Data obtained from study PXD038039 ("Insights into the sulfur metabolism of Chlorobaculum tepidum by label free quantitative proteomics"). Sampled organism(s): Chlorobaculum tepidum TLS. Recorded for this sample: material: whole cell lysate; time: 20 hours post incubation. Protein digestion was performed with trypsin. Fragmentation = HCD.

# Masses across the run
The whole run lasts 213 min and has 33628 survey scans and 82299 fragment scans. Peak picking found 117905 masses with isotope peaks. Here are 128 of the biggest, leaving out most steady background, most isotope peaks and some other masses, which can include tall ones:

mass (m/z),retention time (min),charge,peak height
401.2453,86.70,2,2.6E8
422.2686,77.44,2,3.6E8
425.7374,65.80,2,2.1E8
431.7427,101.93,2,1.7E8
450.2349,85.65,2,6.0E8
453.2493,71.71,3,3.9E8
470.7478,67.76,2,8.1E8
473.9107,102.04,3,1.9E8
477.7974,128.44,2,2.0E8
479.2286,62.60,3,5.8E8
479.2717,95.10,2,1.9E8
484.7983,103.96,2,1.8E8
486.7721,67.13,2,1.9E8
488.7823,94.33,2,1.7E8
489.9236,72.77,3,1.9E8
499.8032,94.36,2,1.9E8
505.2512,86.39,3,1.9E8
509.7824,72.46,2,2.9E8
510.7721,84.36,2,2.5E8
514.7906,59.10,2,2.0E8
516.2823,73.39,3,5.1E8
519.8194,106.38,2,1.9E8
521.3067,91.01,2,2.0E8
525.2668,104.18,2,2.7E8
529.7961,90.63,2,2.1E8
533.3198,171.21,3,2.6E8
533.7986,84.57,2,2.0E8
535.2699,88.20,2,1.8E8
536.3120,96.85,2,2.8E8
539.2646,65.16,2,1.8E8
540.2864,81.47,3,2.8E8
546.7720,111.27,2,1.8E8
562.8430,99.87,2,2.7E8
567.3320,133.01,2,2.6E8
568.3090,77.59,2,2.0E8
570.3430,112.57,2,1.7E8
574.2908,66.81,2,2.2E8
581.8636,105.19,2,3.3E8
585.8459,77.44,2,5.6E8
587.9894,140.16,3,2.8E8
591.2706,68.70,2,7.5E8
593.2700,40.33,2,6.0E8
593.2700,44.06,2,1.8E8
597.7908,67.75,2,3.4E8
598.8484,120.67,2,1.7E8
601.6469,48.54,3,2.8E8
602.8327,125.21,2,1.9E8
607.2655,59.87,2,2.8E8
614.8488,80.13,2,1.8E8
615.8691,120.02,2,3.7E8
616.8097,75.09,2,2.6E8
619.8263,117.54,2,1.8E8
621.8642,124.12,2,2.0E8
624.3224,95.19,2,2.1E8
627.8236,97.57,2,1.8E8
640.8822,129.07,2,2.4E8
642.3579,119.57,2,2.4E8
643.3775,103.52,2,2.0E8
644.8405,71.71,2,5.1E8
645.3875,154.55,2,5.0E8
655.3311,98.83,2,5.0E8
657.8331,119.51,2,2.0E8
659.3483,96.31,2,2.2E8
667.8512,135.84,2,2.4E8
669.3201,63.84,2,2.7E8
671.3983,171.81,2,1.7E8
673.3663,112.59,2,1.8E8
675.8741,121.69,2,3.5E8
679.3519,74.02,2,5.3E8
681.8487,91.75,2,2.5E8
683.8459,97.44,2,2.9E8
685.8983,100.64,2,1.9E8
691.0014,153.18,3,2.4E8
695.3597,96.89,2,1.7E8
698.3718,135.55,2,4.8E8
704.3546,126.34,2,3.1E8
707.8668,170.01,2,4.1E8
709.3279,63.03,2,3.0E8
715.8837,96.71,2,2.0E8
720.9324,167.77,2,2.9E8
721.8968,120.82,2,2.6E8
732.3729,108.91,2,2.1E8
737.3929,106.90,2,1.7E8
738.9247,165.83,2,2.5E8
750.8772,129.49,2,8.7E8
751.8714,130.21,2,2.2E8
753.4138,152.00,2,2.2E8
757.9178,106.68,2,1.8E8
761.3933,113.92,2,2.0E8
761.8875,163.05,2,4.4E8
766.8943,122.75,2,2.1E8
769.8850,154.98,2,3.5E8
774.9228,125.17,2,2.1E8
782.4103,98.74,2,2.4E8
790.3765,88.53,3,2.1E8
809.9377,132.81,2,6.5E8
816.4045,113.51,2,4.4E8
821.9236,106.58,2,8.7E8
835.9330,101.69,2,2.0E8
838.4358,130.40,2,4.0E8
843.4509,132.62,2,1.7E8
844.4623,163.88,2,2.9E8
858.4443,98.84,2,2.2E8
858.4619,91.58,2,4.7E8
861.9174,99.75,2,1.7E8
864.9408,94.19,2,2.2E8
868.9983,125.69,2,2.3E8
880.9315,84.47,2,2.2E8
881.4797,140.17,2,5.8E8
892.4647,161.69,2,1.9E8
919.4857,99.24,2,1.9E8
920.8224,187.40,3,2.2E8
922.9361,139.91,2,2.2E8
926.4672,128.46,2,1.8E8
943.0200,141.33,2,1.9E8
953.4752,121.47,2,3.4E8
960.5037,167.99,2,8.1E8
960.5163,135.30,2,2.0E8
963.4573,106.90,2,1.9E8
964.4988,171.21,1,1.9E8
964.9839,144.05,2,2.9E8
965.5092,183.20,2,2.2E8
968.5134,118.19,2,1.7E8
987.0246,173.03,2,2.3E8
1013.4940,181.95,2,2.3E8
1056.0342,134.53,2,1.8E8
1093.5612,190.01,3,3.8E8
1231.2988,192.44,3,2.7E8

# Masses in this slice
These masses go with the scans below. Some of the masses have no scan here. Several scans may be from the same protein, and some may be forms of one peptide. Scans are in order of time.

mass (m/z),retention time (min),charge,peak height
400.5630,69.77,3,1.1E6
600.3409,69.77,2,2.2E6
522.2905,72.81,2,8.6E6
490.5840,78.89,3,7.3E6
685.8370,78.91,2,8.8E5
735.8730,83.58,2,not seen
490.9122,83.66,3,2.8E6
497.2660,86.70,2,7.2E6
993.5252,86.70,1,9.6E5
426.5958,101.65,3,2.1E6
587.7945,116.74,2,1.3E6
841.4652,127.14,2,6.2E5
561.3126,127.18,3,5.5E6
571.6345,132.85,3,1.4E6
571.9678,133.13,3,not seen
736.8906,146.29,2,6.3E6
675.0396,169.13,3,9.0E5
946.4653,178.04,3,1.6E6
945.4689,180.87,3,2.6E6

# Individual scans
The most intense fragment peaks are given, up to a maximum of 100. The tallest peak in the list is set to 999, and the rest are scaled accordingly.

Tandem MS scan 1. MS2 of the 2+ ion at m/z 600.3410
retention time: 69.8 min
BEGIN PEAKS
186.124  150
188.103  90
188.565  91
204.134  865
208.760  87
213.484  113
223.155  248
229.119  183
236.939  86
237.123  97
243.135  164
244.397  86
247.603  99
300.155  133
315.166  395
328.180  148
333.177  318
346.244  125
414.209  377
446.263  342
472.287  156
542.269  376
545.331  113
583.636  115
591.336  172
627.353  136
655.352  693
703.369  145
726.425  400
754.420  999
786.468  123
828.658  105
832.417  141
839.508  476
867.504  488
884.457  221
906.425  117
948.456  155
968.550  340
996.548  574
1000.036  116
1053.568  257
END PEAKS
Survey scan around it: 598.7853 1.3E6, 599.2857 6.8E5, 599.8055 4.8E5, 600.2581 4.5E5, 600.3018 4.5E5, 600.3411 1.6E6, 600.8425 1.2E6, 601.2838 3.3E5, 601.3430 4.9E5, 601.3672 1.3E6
Ranking:
1. RAADQLVLEGK (almost certain, 99%)
Source protein: Pseudouridine synthase (rsuA, Q8KF53)
Fragment annotation: 186.124: y2-H2O, 204.134: y2, 243.135: int. LE, 300.155: int. LEG, 315.166: y3-H2O, 328.180: b6^2, 333.177: y3, 414.209: b4, 446.263: y4, 542.269: b5, 545.331: y5, 591.336: precursor-H2O^2, 627.353: a6, 655.352: b6, 726.425: a7, 754.420: b7, 786.468: y7, 839.508: a8, 867.504: b8, 968.550: a9, 996.548: b9, 1053.568: b10

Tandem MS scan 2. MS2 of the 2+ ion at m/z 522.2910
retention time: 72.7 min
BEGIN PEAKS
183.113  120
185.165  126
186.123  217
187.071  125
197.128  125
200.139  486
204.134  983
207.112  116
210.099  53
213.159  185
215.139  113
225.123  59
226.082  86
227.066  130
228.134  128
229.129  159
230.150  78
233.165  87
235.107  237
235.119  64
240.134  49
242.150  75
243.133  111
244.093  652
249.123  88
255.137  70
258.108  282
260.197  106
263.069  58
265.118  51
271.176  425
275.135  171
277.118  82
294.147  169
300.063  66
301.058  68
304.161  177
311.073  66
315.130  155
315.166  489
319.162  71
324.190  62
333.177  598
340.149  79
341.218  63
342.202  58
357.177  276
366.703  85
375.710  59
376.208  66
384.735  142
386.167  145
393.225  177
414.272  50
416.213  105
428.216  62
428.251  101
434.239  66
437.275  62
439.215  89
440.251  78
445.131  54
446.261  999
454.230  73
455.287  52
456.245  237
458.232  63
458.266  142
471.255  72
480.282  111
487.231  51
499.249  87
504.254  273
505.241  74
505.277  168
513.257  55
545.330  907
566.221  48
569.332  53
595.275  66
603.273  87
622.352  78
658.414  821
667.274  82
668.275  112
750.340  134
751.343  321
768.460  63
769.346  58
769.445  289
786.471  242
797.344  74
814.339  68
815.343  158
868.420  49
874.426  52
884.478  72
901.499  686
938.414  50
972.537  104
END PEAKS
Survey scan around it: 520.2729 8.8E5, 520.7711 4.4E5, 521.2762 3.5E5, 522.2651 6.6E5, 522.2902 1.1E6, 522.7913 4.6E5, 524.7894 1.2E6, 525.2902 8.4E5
Relative to scan 1, the neutral mass is about 156.10 Da lighter. Shared peaks include that scan's y2, y3, y4, y5 and y7. Moved by the same mass: scan 1's b4 to 258.108 (b3 here), b5 to 386.167 (b4 here), b6 to 499.249 (b5 here).
Ranking:
1. AADQLVLEGK (almost certain, 99%)
Source protein: Pseudouridine synthase (rsuA, Q8KF53)
Fragment annotation: 185.165: int. LV-CO, 186.123: y2-H2O, 187.071: int. AD, 204.134: y2, 213.159: int. LV, 215.139: int. LE-CO, 225.123: int. LE-H2O, 242.150: int. QL, 243.133: int. LE, 244.093: int. DQ, 258.108: b3, 315.130: int. ADQ, 315.166: y3-H2O, 324.190: int. VLE-H2O, 333.177: y3, 341.218: int. QLV, 342.202: int. VLE, 357.177: int. DQL, 384.735: y7-H2O^2, 386.167: b4, 428.216: int. ADQL, 428.251: y4-H2O, 446.261: y4, 455.287: int. LVLE, 456.245: int. DQLV, 471.255: a5, 499.249: b5, 545.330: y5, 658.414: y6, 768.460: y7-H2O, 769.445: y7-NH3, 786.471: y7, 884.478: y8-NH3, 901.499: y8, 972.537: y9

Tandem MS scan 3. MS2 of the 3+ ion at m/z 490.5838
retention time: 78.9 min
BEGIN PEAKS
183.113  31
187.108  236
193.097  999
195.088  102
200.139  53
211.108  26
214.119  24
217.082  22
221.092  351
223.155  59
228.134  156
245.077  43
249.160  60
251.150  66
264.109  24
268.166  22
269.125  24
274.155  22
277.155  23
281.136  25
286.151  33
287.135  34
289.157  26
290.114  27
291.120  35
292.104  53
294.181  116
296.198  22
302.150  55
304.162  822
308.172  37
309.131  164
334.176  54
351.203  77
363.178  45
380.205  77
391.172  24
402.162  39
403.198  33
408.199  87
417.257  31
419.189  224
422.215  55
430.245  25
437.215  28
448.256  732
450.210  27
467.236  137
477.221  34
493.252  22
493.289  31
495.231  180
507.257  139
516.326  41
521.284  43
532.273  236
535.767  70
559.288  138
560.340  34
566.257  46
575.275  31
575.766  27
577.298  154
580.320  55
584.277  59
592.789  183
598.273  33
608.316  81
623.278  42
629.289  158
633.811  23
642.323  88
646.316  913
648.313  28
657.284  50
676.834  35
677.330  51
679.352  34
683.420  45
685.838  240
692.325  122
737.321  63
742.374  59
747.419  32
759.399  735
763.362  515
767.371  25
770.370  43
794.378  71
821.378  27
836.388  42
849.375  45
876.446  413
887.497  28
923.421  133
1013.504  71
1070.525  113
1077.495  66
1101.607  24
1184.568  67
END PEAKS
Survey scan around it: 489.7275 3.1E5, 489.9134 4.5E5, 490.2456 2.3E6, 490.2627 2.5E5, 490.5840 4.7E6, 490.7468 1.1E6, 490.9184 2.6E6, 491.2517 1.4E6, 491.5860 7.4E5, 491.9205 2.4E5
Ranking:
1. VSVNGHIADEPGFK (almost certain, 99%)
Source protein: Pseudouridine synthase (rsuA, Q8KF53)
Fragment annotation: 187.108: b2, 268.166: b3-H2O, 277.155: y2-NH3, 294.181: y2, 302.150: int. PGF, 308.172: int. GHI, 309.131: int. NGH, 334.176: y3-NH3, 351.203: y3, 408.199: int. VNGH, 422.215: int. NGHI, 430.245: y4-H2O, 437.215: int. HIAD, 448.256: y4, 507.257: y9^2, 535.767: y10^2, 559.288: y5-H2O, 577.298: y5, 584.277: y11-NH3^2, 592.789: y11^2, 633.811: y12-NH3^2, 642.323: y12^2, 676.834: y13-H2O^2, 677.330: y13-NH3^2, 685.838: y13^2, 692.325: y6, 763.362: y7, 876.446: y8, 1013.504: y9, 1070.525: y10, 1184.568: y11

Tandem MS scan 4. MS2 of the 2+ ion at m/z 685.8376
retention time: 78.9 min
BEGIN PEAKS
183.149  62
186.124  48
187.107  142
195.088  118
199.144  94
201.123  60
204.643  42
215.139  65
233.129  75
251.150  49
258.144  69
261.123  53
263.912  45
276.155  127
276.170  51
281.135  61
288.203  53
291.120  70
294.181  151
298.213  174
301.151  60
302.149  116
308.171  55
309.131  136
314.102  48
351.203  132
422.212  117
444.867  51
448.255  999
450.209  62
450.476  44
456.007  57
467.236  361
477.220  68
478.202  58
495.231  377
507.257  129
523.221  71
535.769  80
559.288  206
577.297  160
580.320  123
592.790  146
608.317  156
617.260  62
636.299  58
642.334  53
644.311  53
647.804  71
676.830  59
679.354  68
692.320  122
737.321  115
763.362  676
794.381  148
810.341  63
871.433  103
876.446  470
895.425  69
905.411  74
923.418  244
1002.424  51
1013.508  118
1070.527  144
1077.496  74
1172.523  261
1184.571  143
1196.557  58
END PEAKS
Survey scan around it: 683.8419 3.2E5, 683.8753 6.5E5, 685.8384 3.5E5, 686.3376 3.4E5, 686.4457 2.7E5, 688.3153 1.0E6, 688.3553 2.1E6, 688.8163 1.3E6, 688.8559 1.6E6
Against scan 3, the neutral mass is about 99.07 Da lighter. The two peak together, so the shorter may have broken off the longer in the ion source. Shared peaks include scan 3's y7, y8, y9, y9^2, y10, y10^2, y11 and y11^2.
Ranking:
1. SVNGHIADEPGFK (almost certain, 99%)
Source protein: Pseudouridine synthase (rsuA, Q8KF53)
Fragment annotation: 187.107: b2, 195.088: int. GH, 251.150: int. HI, 276.170: y2-H2O, 294.181: y2, 301.151: b3, 302.149: int. PGF, 308.171: int. GHI, 309.131: int. NGH, 351.203: y3, 422.212: int. NGHI, 448.255: y4, 467.236: a5, 477.220: b5-H2O, 478.202: b5-NH3, 495.231: b5, 507.257: y9^2, 535.769: y10^2, 559.288: y5-H2O, 577.297: y5, 580.320: a6, 592.790: y11^2, 608.317: b6, 676.830: precursor-H2O^2, 679.354: b7, 692.320: y6, 763.362: y7, 794.381: b8, 876.446: y8, 895.425: a9, 905.411: b9-H2O, 923.418: b9, 1013.508: y9, 1070.527: y10, 1077.496: b11, 1184.571: y11

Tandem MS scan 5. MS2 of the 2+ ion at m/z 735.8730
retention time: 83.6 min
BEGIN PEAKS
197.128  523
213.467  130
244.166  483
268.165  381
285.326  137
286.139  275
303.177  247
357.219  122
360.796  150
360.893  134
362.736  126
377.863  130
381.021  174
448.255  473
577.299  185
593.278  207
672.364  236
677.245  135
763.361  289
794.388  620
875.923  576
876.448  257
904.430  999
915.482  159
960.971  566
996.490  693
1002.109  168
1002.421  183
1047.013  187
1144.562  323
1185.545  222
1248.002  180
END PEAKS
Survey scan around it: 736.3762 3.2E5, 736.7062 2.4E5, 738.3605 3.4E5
Relative to scan 3, this peptide measures about 1.00 Da heavier. The peaks in common include scan 3's y4, y5, y7 and y8. Shifted by that mass, divided by the ion's charge: that scan's y11 to 1185.545, y11^2 to 593.278.
Ranking:
1. VSVN[Deamidated]GHIADEPGFK (more likely than not, 65%)
2. VSVNGHIADEPGFK at M+1 (less likely, 20%)
Source protein: Pseudouridine synthase (rsuA, Q8KF53)
Fragment annotation, assuming the first: 268.165: b3-H2O, 448.255: y4, 577.299: y5, 593.278: y11^2, 763.361: y7, 876.448: y8, 996.490: y9-NH3, 1185.545: y11

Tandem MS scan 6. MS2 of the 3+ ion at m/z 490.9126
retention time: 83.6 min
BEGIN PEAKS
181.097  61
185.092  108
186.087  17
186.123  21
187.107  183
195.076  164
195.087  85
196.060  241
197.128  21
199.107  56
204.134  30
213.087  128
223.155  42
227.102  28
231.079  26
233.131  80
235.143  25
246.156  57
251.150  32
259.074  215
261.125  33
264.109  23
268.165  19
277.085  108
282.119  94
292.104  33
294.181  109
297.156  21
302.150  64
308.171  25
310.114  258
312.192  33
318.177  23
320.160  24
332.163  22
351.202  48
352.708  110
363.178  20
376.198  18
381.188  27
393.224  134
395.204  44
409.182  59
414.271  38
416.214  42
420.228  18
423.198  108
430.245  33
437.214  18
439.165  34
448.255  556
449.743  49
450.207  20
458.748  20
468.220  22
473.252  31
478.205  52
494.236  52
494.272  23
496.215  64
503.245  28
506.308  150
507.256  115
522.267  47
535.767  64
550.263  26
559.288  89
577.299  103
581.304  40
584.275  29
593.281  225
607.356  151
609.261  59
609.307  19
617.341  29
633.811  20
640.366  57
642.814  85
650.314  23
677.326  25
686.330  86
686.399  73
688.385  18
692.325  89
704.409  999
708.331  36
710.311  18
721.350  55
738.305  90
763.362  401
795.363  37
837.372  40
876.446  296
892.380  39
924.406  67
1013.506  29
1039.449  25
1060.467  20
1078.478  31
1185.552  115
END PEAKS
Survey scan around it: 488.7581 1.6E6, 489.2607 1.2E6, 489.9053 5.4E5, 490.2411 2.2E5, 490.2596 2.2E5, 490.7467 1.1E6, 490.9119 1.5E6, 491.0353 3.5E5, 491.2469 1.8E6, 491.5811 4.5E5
Relative to scan 3, this peptide measures about 0.99 Da heavier. Shared peaks include scan 3's y4, y5, y6, y7, y8, y9, y9^2 and y10^2. Moved by the same mass, divided by the ion's charge: scan 3's y11 to 1185.552, y11^2 to 593.281, y12^2 to 642.814, y13^2 to 686.330.
Ranking:
1. VSVN[Deamidated]GHIADEPGFK (almost certain, 99%)
Source protein: Pseudouridine synthase (rsuA, Q8KF53)
Fragment annotation: 187.107: b2, 268.165: b3-H2O, 294.181: y2, 302.150: int. PGF, 308.171: int. GHI, 310.114: int. N[Deamidated]GH, 351.202: y3, 409.182: int. VN[Deamidated]GH, 423.198: int. N[Deamidated]GHI, 430.245: y4-H2O, 437.214: int. HIAD, 448.255: y4, 507.256: y9^2, 535.767: y10^2, 559.288: y5-H2O, 577.299: y5, 584.275: y11-H2O^2, 593.281: y11^2, 633.811: y12-H2O^2, 642.814: y12^2, 677.326: y13-H2O^2, 686.330: y13^2, 692.325: y6, 763.362: y7, 876.446: y8, 1013.506: y9, 1185.552: y11

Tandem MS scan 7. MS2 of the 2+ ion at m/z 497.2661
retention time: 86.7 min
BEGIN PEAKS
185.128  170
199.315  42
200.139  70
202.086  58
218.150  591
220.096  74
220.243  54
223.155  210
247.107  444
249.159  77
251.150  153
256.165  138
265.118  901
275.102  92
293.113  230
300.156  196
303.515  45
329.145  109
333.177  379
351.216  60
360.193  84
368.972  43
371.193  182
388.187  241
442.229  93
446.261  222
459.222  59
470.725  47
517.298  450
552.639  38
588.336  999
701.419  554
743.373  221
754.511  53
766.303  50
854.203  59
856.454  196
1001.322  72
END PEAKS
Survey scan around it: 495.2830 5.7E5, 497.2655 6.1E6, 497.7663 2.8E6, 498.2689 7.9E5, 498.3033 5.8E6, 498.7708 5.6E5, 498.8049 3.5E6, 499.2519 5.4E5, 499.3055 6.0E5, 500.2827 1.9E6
Ranking:
1. EYLAALDAK (almost certain, 99%)
Source protein: Pseudouridine synthase (rsuA, Q8KF53)
Fragment annotation: 185.128: int. LA, 200.139: y2-H2O, 218.150: y2, 256.165: int. LAA, 265.118: a2, 275.102: b2-H2O, 293.113: b2, 300.156: int. ALD, 333.177: y3, 351.216: y7^2, 371.193: int. AALD, 388.187: b3-H2O, 446.261: y4, 459.222: b4-H2O, 517.298: y5, 588.336: y6, 701.419: y7

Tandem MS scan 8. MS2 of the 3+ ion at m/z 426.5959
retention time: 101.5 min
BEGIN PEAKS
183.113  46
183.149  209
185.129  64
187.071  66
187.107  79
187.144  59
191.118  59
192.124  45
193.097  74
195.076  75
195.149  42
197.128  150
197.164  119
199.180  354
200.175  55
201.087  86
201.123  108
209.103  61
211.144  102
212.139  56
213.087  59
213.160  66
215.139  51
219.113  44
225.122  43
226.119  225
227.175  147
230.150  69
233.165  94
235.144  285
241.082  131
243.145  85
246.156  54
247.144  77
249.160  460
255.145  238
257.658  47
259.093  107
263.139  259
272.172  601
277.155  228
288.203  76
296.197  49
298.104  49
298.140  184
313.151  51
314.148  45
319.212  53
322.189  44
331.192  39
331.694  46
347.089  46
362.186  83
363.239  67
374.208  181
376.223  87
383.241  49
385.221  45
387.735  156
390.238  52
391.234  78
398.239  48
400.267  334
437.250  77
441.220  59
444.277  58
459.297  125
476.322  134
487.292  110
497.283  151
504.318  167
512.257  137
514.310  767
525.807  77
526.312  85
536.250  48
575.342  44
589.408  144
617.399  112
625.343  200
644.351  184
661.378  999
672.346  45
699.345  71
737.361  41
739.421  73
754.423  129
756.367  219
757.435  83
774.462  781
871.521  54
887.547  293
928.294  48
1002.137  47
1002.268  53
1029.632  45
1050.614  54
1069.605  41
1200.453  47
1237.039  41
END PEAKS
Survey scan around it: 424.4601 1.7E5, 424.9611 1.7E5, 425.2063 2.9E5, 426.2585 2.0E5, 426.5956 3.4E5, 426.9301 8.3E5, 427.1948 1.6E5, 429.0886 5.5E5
Ranking:
1. KVYILFNKPR (almost certain, 99%)
Source protein: Pseudouridine synthase (rsuA, Q8KF53)
Fragment annotation: 192.124: y3-NH3^2, 199.180: int. IL-CO, 200.175: a2, 211.144: b2-NH3, 227.175: int. IL, 235.144: int. VY-CO, 243.145: int. NK, 249.160: int. YI-CO, 255.145: y2-NH3, 257.658: y4^2, 263.139: int. VY, 272.172: y2, 277.155: int. YI, 331.192: y5^2, 363.239: a3, 374.208: b3-NH3, 376.223: int. VYI, 383.241: y3-NH3, 387.735: y6^2, 390.238: int. YIL, 391.234: b3, 400.267: y3, 444.277: y7^2, 476.322: a4, 487.292: b4-NH3, 497.283: y4-NH3, 504.318: b4, 514.310: y4, 525.807: y8^2, 526.312: y8^2 M+1, 575.342: y9^2, 589.408: a5, 617.399: b5, 644.351: y5-NH3, 661.378: y5, 757.435: y6-NH3, 774.462: y6, 887.547: y7, 1050.614: y8

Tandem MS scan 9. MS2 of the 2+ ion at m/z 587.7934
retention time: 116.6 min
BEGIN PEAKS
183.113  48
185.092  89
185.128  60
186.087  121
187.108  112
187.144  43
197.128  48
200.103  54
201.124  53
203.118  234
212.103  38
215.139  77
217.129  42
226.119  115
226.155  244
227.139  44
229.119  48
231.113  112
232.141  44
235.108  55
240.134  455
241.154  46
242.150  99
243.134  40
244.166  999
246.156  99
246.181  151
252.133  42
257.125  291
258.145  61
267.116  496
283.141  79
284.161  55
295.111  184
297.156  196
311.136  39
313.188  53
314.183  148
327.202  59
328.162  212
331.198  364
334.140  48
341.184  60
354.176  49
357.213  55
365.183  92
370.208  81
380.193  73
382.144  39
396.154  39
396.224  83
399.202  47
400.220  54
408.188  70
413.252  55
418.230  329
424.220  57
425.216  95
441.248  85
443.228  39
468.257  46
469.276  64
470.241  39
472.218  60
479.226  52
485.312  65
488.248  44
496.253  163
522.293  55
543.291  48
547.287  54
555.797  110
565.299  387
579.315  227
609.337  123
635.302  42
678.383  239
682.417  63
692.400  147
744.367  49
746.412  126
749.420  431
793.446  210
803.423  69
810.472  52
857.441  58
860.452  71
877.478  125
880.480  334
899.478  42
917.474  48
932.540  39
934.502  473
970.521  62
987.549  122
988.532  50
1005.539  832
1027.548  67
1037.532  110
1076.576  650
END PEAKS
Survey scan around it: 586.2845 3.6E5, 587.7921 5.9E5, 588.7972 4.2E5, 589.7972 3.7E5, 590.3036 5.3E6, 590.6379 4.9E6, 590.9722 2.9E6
Ranking:
1. M[Oxidation]FSTLGFEVK (highly likely, 90%)
Source protein: Pseudouridine synthase (rsuA, Q8KF53)
Fragment annotation: 231.113: b2-CH4SO, 246.181: y2, 267.116: a2, 295.111: b2, 357.213: y3-H2O, 382.144: b3, 522.293: y4, 555.797: precursor-CH4SO^2, 579.315: y5, 692.400: y6, 793.446: y7, 880.480: y8, 1027.548: y9

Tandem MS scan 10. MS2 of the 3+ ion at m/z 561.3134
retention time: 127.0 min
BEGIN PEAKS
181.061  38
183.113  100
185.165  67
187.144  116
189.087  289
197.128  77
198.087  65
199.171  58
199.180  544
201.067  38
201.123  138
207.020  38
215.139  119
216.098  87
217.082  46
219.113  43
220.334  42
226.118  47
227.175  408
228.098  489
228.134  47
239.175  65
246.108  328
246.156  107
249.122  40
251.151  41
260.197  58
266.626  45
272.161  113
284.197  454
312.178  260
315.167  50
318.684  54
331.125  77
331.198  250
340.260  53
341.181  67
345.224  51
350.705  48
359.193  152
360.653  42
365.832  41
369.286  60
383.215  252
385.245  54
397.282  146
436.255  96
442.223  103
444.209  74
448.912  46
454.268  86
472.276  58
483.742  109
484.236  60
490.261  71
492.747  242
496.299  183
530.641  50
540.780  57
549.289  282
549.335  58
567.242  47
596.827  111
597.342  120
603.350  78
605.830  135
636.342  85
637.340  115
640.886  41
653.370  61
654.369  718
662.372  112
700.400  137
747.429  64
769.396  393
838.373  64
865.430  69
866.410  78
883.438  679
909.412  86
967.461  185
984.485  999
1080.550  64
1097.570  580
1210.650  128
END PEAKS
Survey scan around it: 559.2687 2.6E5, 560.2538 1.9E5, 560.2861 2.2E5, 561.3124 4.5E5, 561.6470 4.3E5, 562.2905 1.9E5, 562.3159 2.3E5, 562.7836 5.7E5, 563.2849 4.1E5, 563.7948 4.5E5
Ranking:
1. STGLLLLTNDGTLAHR (almost certain, 99%)
Source protein: Pseudouridine synthase (rsuA, Q8KF53)
Fragment annotation: 187.144: int. LT-CO, 189.087: b2, 197.128: int. LT-H2O, 198.087: int. TN-H2O, 199.180: int. LL-CO, 215.139: int. LT, 216.098: int. TN, 227.175: int. LL, 228.098: b3-H2O, 246.108: b3, 272.161: int. TGL, 284.197: int. GLL, 312.178: y2, 318.684: y6-H2O^2, 331.125: int. TND, 331.198: a4, 340.260: int. LLL, 341.181: b4-H2O, 359.193: b4, 383.215: y3, 385.245: int. TGLL, 397.282: int. GLLL, 442.223: y8^2, 444.209: int. LTND, 454.268: b5-H2O, 472.276: b5, 483.742: y9-H2O^2, 484.236: y9-NH3^2, 492.747: y9^2, 496.299: y4, 540.780: y10-NH3^2, 549.289: y10^2, 596.827: y11-H2O^2, 597.342: y5, 605.830: y11^2, 637.340: y6-NH3, 653.370: y12-H2O^2, 654.369: y6, 662.372: y12^2, 747.429: y14^2, 769.396: y7, 865.430: y8-H2O, 866.410: y8-NH3, 883.438: y8, 967.461: y9-NH3, 984.485: y9, 1080.550: y10-NH3, 1097.570: y10, 1210.650: y11

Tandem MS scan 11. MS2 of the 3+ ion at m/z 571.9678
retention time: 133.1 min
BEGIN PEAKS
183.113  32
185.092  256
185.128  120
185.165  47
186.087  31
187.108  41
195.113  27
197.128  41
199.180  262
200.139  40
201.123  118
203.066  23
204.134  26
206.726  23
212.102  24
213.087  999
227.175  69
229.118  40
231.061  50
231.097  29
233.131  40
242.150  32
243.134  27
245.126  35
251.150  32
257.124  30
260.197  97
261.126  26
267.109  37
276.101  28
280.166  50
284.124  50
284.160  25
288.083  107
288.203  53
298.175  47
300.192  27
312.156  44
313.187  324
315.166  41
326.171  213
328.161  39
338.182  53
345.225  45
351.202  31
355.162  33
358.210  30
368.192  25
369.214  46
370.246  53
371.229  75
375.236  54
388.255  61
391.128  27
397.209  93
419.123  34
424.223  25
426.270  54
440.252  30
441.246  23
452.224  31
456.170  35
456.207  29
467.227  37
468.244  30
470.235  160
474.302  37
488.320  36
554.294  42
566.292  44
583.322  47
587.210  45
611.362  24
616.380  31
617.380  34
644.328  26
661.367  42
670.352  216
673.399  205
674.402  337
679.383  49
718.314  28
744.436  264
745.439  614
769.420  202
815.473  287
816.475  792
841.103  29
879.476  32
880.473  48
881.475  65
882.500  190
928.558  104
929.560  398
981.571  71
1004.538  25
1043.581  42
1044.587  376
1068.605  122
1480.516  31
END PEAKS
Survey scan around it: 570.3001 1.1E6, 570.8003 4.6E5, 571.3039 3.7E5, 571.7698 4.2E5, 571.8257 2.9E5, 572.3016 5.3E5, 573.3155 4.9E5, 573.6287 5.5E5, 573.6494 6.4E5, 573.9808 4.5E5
Ranking:
1. ILDDGMSVLVSIHEGK at M+1 (almost certain, 99%)
Source protein: Pseudouridine synthase (rsuA, Q8KF53)
Fragment annotation: 187.108: y2-NH3, 199.180: a2, 204.134: y2, 227.175: b2, 315.166: y3-H2O, 452.224: y4-H2O, 470.235: y4, 566.292: y5-NH3, 583.322: y5, 670.352: y6, 769.420: y7, 882.500: y8, 981.571: y9, 1068.605: y10

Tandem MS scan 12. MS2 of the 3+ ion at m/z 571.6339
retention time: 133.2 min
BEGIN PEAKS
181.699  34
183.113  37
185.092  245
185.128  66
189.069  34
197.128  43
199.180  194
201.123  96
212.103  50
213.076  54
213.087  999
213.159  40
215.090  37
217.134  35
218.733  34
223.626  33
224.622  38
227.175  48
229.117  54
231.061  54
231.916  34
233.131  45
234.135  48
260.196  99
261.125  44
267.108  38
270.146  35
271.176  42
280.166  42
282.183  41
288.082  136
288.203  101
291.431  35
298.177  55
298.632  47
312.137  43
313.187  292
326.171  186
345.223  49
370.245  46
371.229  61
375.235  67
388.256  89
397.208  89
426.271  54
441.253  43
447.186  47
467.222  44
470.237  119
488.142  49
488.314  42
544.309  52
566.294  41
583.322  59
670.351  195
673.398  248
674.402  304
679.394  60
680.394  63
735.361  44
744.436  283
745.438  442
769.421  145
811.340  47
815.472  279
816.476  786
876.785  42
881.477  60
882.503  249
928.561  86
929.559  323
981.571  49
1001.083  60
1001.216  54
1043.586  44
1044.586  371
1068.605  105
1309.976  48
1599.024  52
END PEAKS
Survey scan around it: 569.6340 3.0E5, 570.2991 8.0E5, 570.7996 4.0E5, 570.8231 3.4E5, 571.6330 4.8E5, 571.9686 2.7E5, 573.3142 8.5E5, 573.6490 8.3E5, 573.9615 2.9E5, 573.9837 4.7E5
Ranking:
1. ILDDGMSVLVSIHEGK (highly likely, 90%)
Source protein: Pseudouridine synthase (rsuA, Q8KF53)
Fragment annotation: 199.180: a2, 227.175: b2, 470.237: y4, 566.294: y5-NH3, 583.322: y5, 670.351: y6, 769.421: y7, 882.503: y8, 981.571: y9, 1068.605: y10

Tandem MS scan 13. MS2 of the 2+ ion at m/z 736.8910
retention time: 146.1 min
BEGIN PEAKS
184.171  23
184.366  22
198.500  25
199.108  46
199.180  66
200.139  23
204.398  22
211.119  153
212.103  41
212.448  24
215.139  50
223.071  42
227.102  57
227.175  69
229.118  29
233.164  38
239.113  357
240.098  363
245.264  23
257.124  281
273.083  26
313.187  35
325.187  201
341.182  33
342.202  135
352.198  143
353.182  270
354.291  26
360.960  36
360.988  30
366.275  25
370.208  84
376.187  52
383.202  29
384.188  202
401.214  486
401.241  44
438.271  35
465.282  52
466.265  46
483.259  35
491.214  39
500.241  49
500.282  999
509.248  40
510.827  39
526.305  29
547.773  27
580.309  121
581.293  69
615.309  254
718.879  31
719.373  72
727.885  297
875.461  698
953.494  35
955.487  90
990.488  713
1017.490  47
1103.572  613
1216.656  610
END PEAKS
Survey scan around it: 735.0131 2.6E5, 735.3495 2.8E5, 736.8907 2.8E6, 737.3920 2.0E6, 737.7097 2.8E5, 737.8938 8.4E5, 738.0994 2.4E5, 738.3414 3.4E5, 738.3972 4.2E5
Ranking:
1. QQILDFIDVPER (almost certain, 99%)
Source protein: Pseudouridine synthase (rsuA, Q8KF53)
Fragment annotation: 199.108: int. PE-CO, 199.180: int. IL-CO, 227.102: int. PE, 227.175: int. IL, 229.118: int. LD, 239.113: b2-H2O, 240.098: b2-NH3, 257.124: b2, 342.202: int. ILD, 352.198: b3-H2O, 353.182: b3-NH3, 370.208: b3, 376.187: int. LDF, 383.202: y3-H2O, 384.188: y3-NH3, 401.214: y3, 465.282: b4-H2O, 466.265: b4-NH3, 483.259: y4-NH3, 491.214: int. DFID, 500.282: y4, 580.309: b5-H2O, 581.293: b5-NH3, 615.309: y5, 727.885: precursor-H2O^2, 875.461: y7, 955.487: b8-H2O, 990.488: y8, 1103.572: y9, 1216.656: y10

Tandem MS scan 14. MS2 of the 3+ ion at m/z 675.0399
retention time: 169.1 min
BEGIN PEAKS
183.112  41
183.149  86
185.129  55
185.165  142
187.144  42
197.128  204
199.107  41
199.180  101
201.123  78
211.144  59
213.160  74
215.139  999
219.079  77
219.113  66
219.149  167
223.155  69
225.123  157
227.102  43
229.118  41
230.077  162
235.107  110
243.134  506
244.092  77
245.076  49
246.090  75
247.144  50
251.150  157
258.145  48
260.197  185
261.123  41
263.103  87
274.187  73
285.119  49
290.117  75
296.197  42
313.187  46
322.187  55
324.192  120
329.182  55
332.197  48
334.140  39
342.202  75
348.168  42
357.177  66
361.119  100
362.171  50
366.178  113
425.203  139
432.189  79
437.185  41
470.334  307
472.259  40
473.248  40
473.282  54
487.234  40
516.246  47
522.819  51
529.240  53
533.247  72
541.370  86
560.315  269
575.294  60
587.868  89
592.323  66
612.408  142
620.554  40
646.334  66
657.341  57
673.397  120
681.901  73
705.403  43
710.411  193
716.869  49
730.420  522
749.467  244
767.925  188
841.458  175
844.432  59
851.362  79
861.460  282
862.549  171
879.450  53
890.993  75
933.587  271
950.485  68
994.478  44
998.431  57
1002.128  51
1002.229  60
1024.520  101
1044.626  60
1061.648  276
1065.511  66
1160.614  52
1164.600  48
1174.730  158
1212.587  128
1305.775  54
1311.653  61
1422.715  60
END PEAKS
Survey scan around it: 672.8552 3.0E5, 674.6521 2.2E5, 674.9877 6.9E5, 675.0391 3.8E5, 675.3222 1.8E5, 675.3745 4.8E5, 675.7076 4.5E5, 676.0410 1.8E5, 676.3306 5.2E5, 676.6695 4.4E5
Ranking:
1. EIVFDGGMIQALHAAPILK (almost certain, 99%)
Source protein: GDP-mannose pyrophosphatase (CT1365, Q8KCP8)
Fragment annotation: 183.149: int. PI-CO, 185.129: int. AL, 185.165: int. IV-CO, 187.144: y3^2, 211.144: int. PI, 213.160: int. IV, 215.139: a2, 219.149: int. VF-CO, 223.155: int. LH-CO, 225.123: b2-H2O, 230.077: int. DGG, 235.107: int. FD-CO, 243.134: b2, 246.090: int. GGM, 247.144: int. VF, 251.150: int. LH, 260.197: y2, 263.103: int. FD, 313.187: int. IQA, 322.187: int. ALH, 324.192: b3-H2O, 342.202: b3, 361.119: int. DGGM, 362.171: int. VFD, 470.334: y4, 541.370: y5, 587.868: y11^2, 612.408: y6, 681.901: y13^2, 710.411: y14^2, 749.467: y7, 767.925: y15^2, 841.458: y16^2, 862.549: y8, 890.993: y17^2, 933.587: y9, 1044.626: y10-NH3, 1061.648: y10, 1174.730: y11, 1305.775: y12

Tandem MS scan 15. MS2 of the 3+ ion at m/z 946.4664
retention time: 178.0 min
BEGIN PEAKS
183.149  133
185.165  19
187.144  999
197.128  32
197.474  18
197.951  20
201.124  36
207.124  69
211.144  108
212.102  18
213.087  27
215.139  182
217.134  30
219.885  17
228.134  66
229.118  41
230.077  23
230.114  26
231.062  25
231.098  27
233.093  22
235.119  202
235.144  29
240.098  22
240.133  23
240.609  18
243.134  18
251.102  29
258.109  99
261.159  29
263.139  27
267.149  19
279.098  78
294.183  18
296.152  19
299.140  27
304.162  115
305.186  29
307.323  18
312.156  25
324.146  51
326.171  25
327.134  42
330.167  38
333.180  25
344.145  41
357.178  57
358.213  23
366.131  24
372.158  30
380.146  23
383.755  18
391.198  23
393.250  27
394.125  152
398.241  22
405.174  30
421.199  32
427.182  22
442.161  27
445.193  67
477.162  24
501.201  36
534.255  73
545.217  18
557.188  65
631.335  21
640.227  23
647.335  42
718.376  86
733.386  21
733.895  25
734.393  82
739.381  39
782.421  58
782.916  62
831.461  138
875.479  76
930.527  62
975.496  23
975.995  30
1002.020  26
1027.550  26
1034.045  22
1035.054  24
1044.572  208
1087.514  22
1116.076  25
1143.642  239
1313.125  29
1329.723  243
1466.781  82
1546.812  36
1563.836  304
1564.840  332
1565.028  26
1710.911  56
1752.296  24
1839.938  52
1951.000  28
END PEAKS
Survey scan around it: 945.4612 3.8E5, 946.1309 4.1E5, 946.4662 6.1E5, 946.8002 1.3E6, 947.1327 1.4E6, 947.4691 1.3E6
Ranking:
1. TIDDYYVQEFPHWVNVLAITEER (almost certain, 99%)
Source protein: GDP-mannose pyrophosphatase (CT1365, Q8KCP8)
Fragment annotation: 187.144: a2, 197.128: b2-H2O, 201.124: int. ID-CO, 207.124: int. PH-CO, 213.087: int. TE-H2O, 215.139: b2, 228.134: int. VQ, 229.118: int. ID, 230.114: int. QE-CO, 231.062: int. DD, 231.098: int. TE, 235.119: int. PH, 235.144: int. YV-CO, 240.098: int. QE-H2O, 251.102: int. DY-CO, 258.109: int. QE, 263.139: int. YV, 279.098: int. DY, 296.152: int. HW-CO, 299.140: int. YY-CO, 304.162: y2, 312.156: b3-H2O, 324.146: int. HW, 327.134: int. YY, 330.167: b3, 344.145: int. IDD, 357.178: int. VQE, 391.198: int. YVQ, 394.125: int. DDY, 398.241: int. NVLA, 421.199: int. PHW, 427.182: b4-H2O, 442.161: int. DYY, 445.193: b4, 534.255: y4, 557.188: int. DDYY, 647.335: y5, 718.376: y6, 733.386: int. PHWVNV, 733.895: y12^2, 782.421: y13^2, 782.916: y13^2 M+1, 831.461: y7, 930.527: y8, 975.496: y16-H2O^2, 975.995: y16-NH3^2, 1027.550: y9-NH3, 1034.045: y17^2, 1044.572: y9, 1087.514: b18-NH3^2, 1143.642: y10, 1329.723: y11, 1466.781: y12, 1546.812: y13-NH3, 1563.836: y13, 1564.840: y13 M+1, 1710.911: y14, 1839.938: y15, 1951.000: y16-NH3

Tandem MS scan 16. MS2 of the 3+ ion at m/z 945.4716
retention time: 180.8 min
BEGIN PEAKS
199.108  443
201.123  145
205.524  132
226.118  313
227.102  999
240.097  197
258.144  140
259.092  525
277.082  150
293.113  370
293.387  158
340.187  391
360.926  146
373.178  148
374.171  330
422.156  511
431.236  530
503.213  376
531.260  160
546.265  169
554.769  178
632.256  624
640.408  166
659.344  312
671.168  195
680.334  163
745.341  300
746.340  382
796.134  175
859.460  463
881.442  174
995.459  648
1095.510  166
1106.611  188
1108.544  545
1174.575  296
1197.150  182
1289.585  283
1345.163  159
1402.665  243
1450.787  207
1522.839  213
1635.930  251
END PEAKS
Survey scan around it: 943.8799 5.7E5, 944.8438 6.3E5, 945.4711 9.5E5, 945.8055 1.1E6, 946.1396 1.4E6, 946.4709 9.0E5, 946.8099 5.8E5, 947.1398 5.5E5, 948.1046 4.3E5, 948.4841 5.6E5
Ranking:
1. HGIGEVSWELPAGVLDEGESLLDGAQR (highly likely, 90%)
Source protein: GDP-mannose pyrophosphatase (CT1365, Q8KCP8)
Fragment annotation: 226.118: int. PAG, 340.187: int. ELP, 431.236: y4, 546.265: y5, 554.769: b10^2, 659.344: y6, 680.334: b7, 859.460: y8, 995.459: b9, 1108.544: b10, 1174.575: y11, 1289.585: y12, 1402.665: y13

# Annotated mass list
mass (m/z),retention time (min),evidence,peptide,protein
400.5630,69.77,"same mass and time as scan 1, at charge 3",RAADQLVLEGK,rsuA
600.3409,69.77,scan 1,RAADQLVLEGK,rsuA
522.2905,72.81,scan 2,AADQLVLEGK,rsuA
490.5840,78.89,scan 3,VSVNGHIADEPGFK,rsuA
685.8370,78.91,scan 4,SVNGHIADEPGFK,rsuA
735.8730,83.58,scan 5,VSVN[Deamidated]GHIADEPGFK (uncertain),rsuA
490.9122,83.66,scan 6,VSVN[Deamidated]GHIADEPGFK,rsuA
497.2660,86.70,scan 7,EYLAALDAK,rsuA
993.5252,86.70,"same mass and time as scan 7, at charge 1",EYLAALDAK,rsuA
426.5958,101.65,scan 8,KVYILFNKPR,rsuA
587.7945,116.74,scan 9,M[Oxidation]FSTLGFEVK,rsuA
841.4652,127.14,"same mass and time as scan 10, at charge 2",STGLLLLTNDGTLAHR,rsuA
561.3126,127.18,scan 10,STGLLLLTNDGTLAHR,rsuA
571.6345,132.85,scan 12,ILDDGMSVLVSIHEGK,rsuA
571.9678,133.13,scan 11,ILDDGMSVLVSIHEGK at M+1,rsuA
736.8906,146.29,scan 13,QQILDFIDVPER,rsuA
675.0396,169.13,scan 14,EIVFDGGMIQALHAAPILK,GDP-mannose pyrophosphatase (Q8KCP8)
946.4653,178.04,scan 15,TIDDYYVQEFPHWVNVLAITEER,GDP-mannose pyrophosphatase (Q8KCP8)
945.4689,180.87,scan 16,HGIGEVSWELPAGVLDEGESLLDGAQR,GDP-mannose pyrophosphatase (Q8KCP8)

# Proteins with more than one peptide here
- Scans 1, 2, 3, 4, 5, 6, 7, 8, 9, 10, 11, 12 and 13: 10 peptides of Pseudouridine synthase (rsuA, Q8KF53). These scans cover residues 25-49, 71-80, 93-104, 115-130, 141-149, 178-193 and 200-209 of its 247 residues.
- Scans 14, 15 and 16: 3 peptides of GDP-mannose pyrophosphatase (CT1365, Q8KCP8). These scans cover residues 40-62, 72-98 and 162-180 of its 195 residues.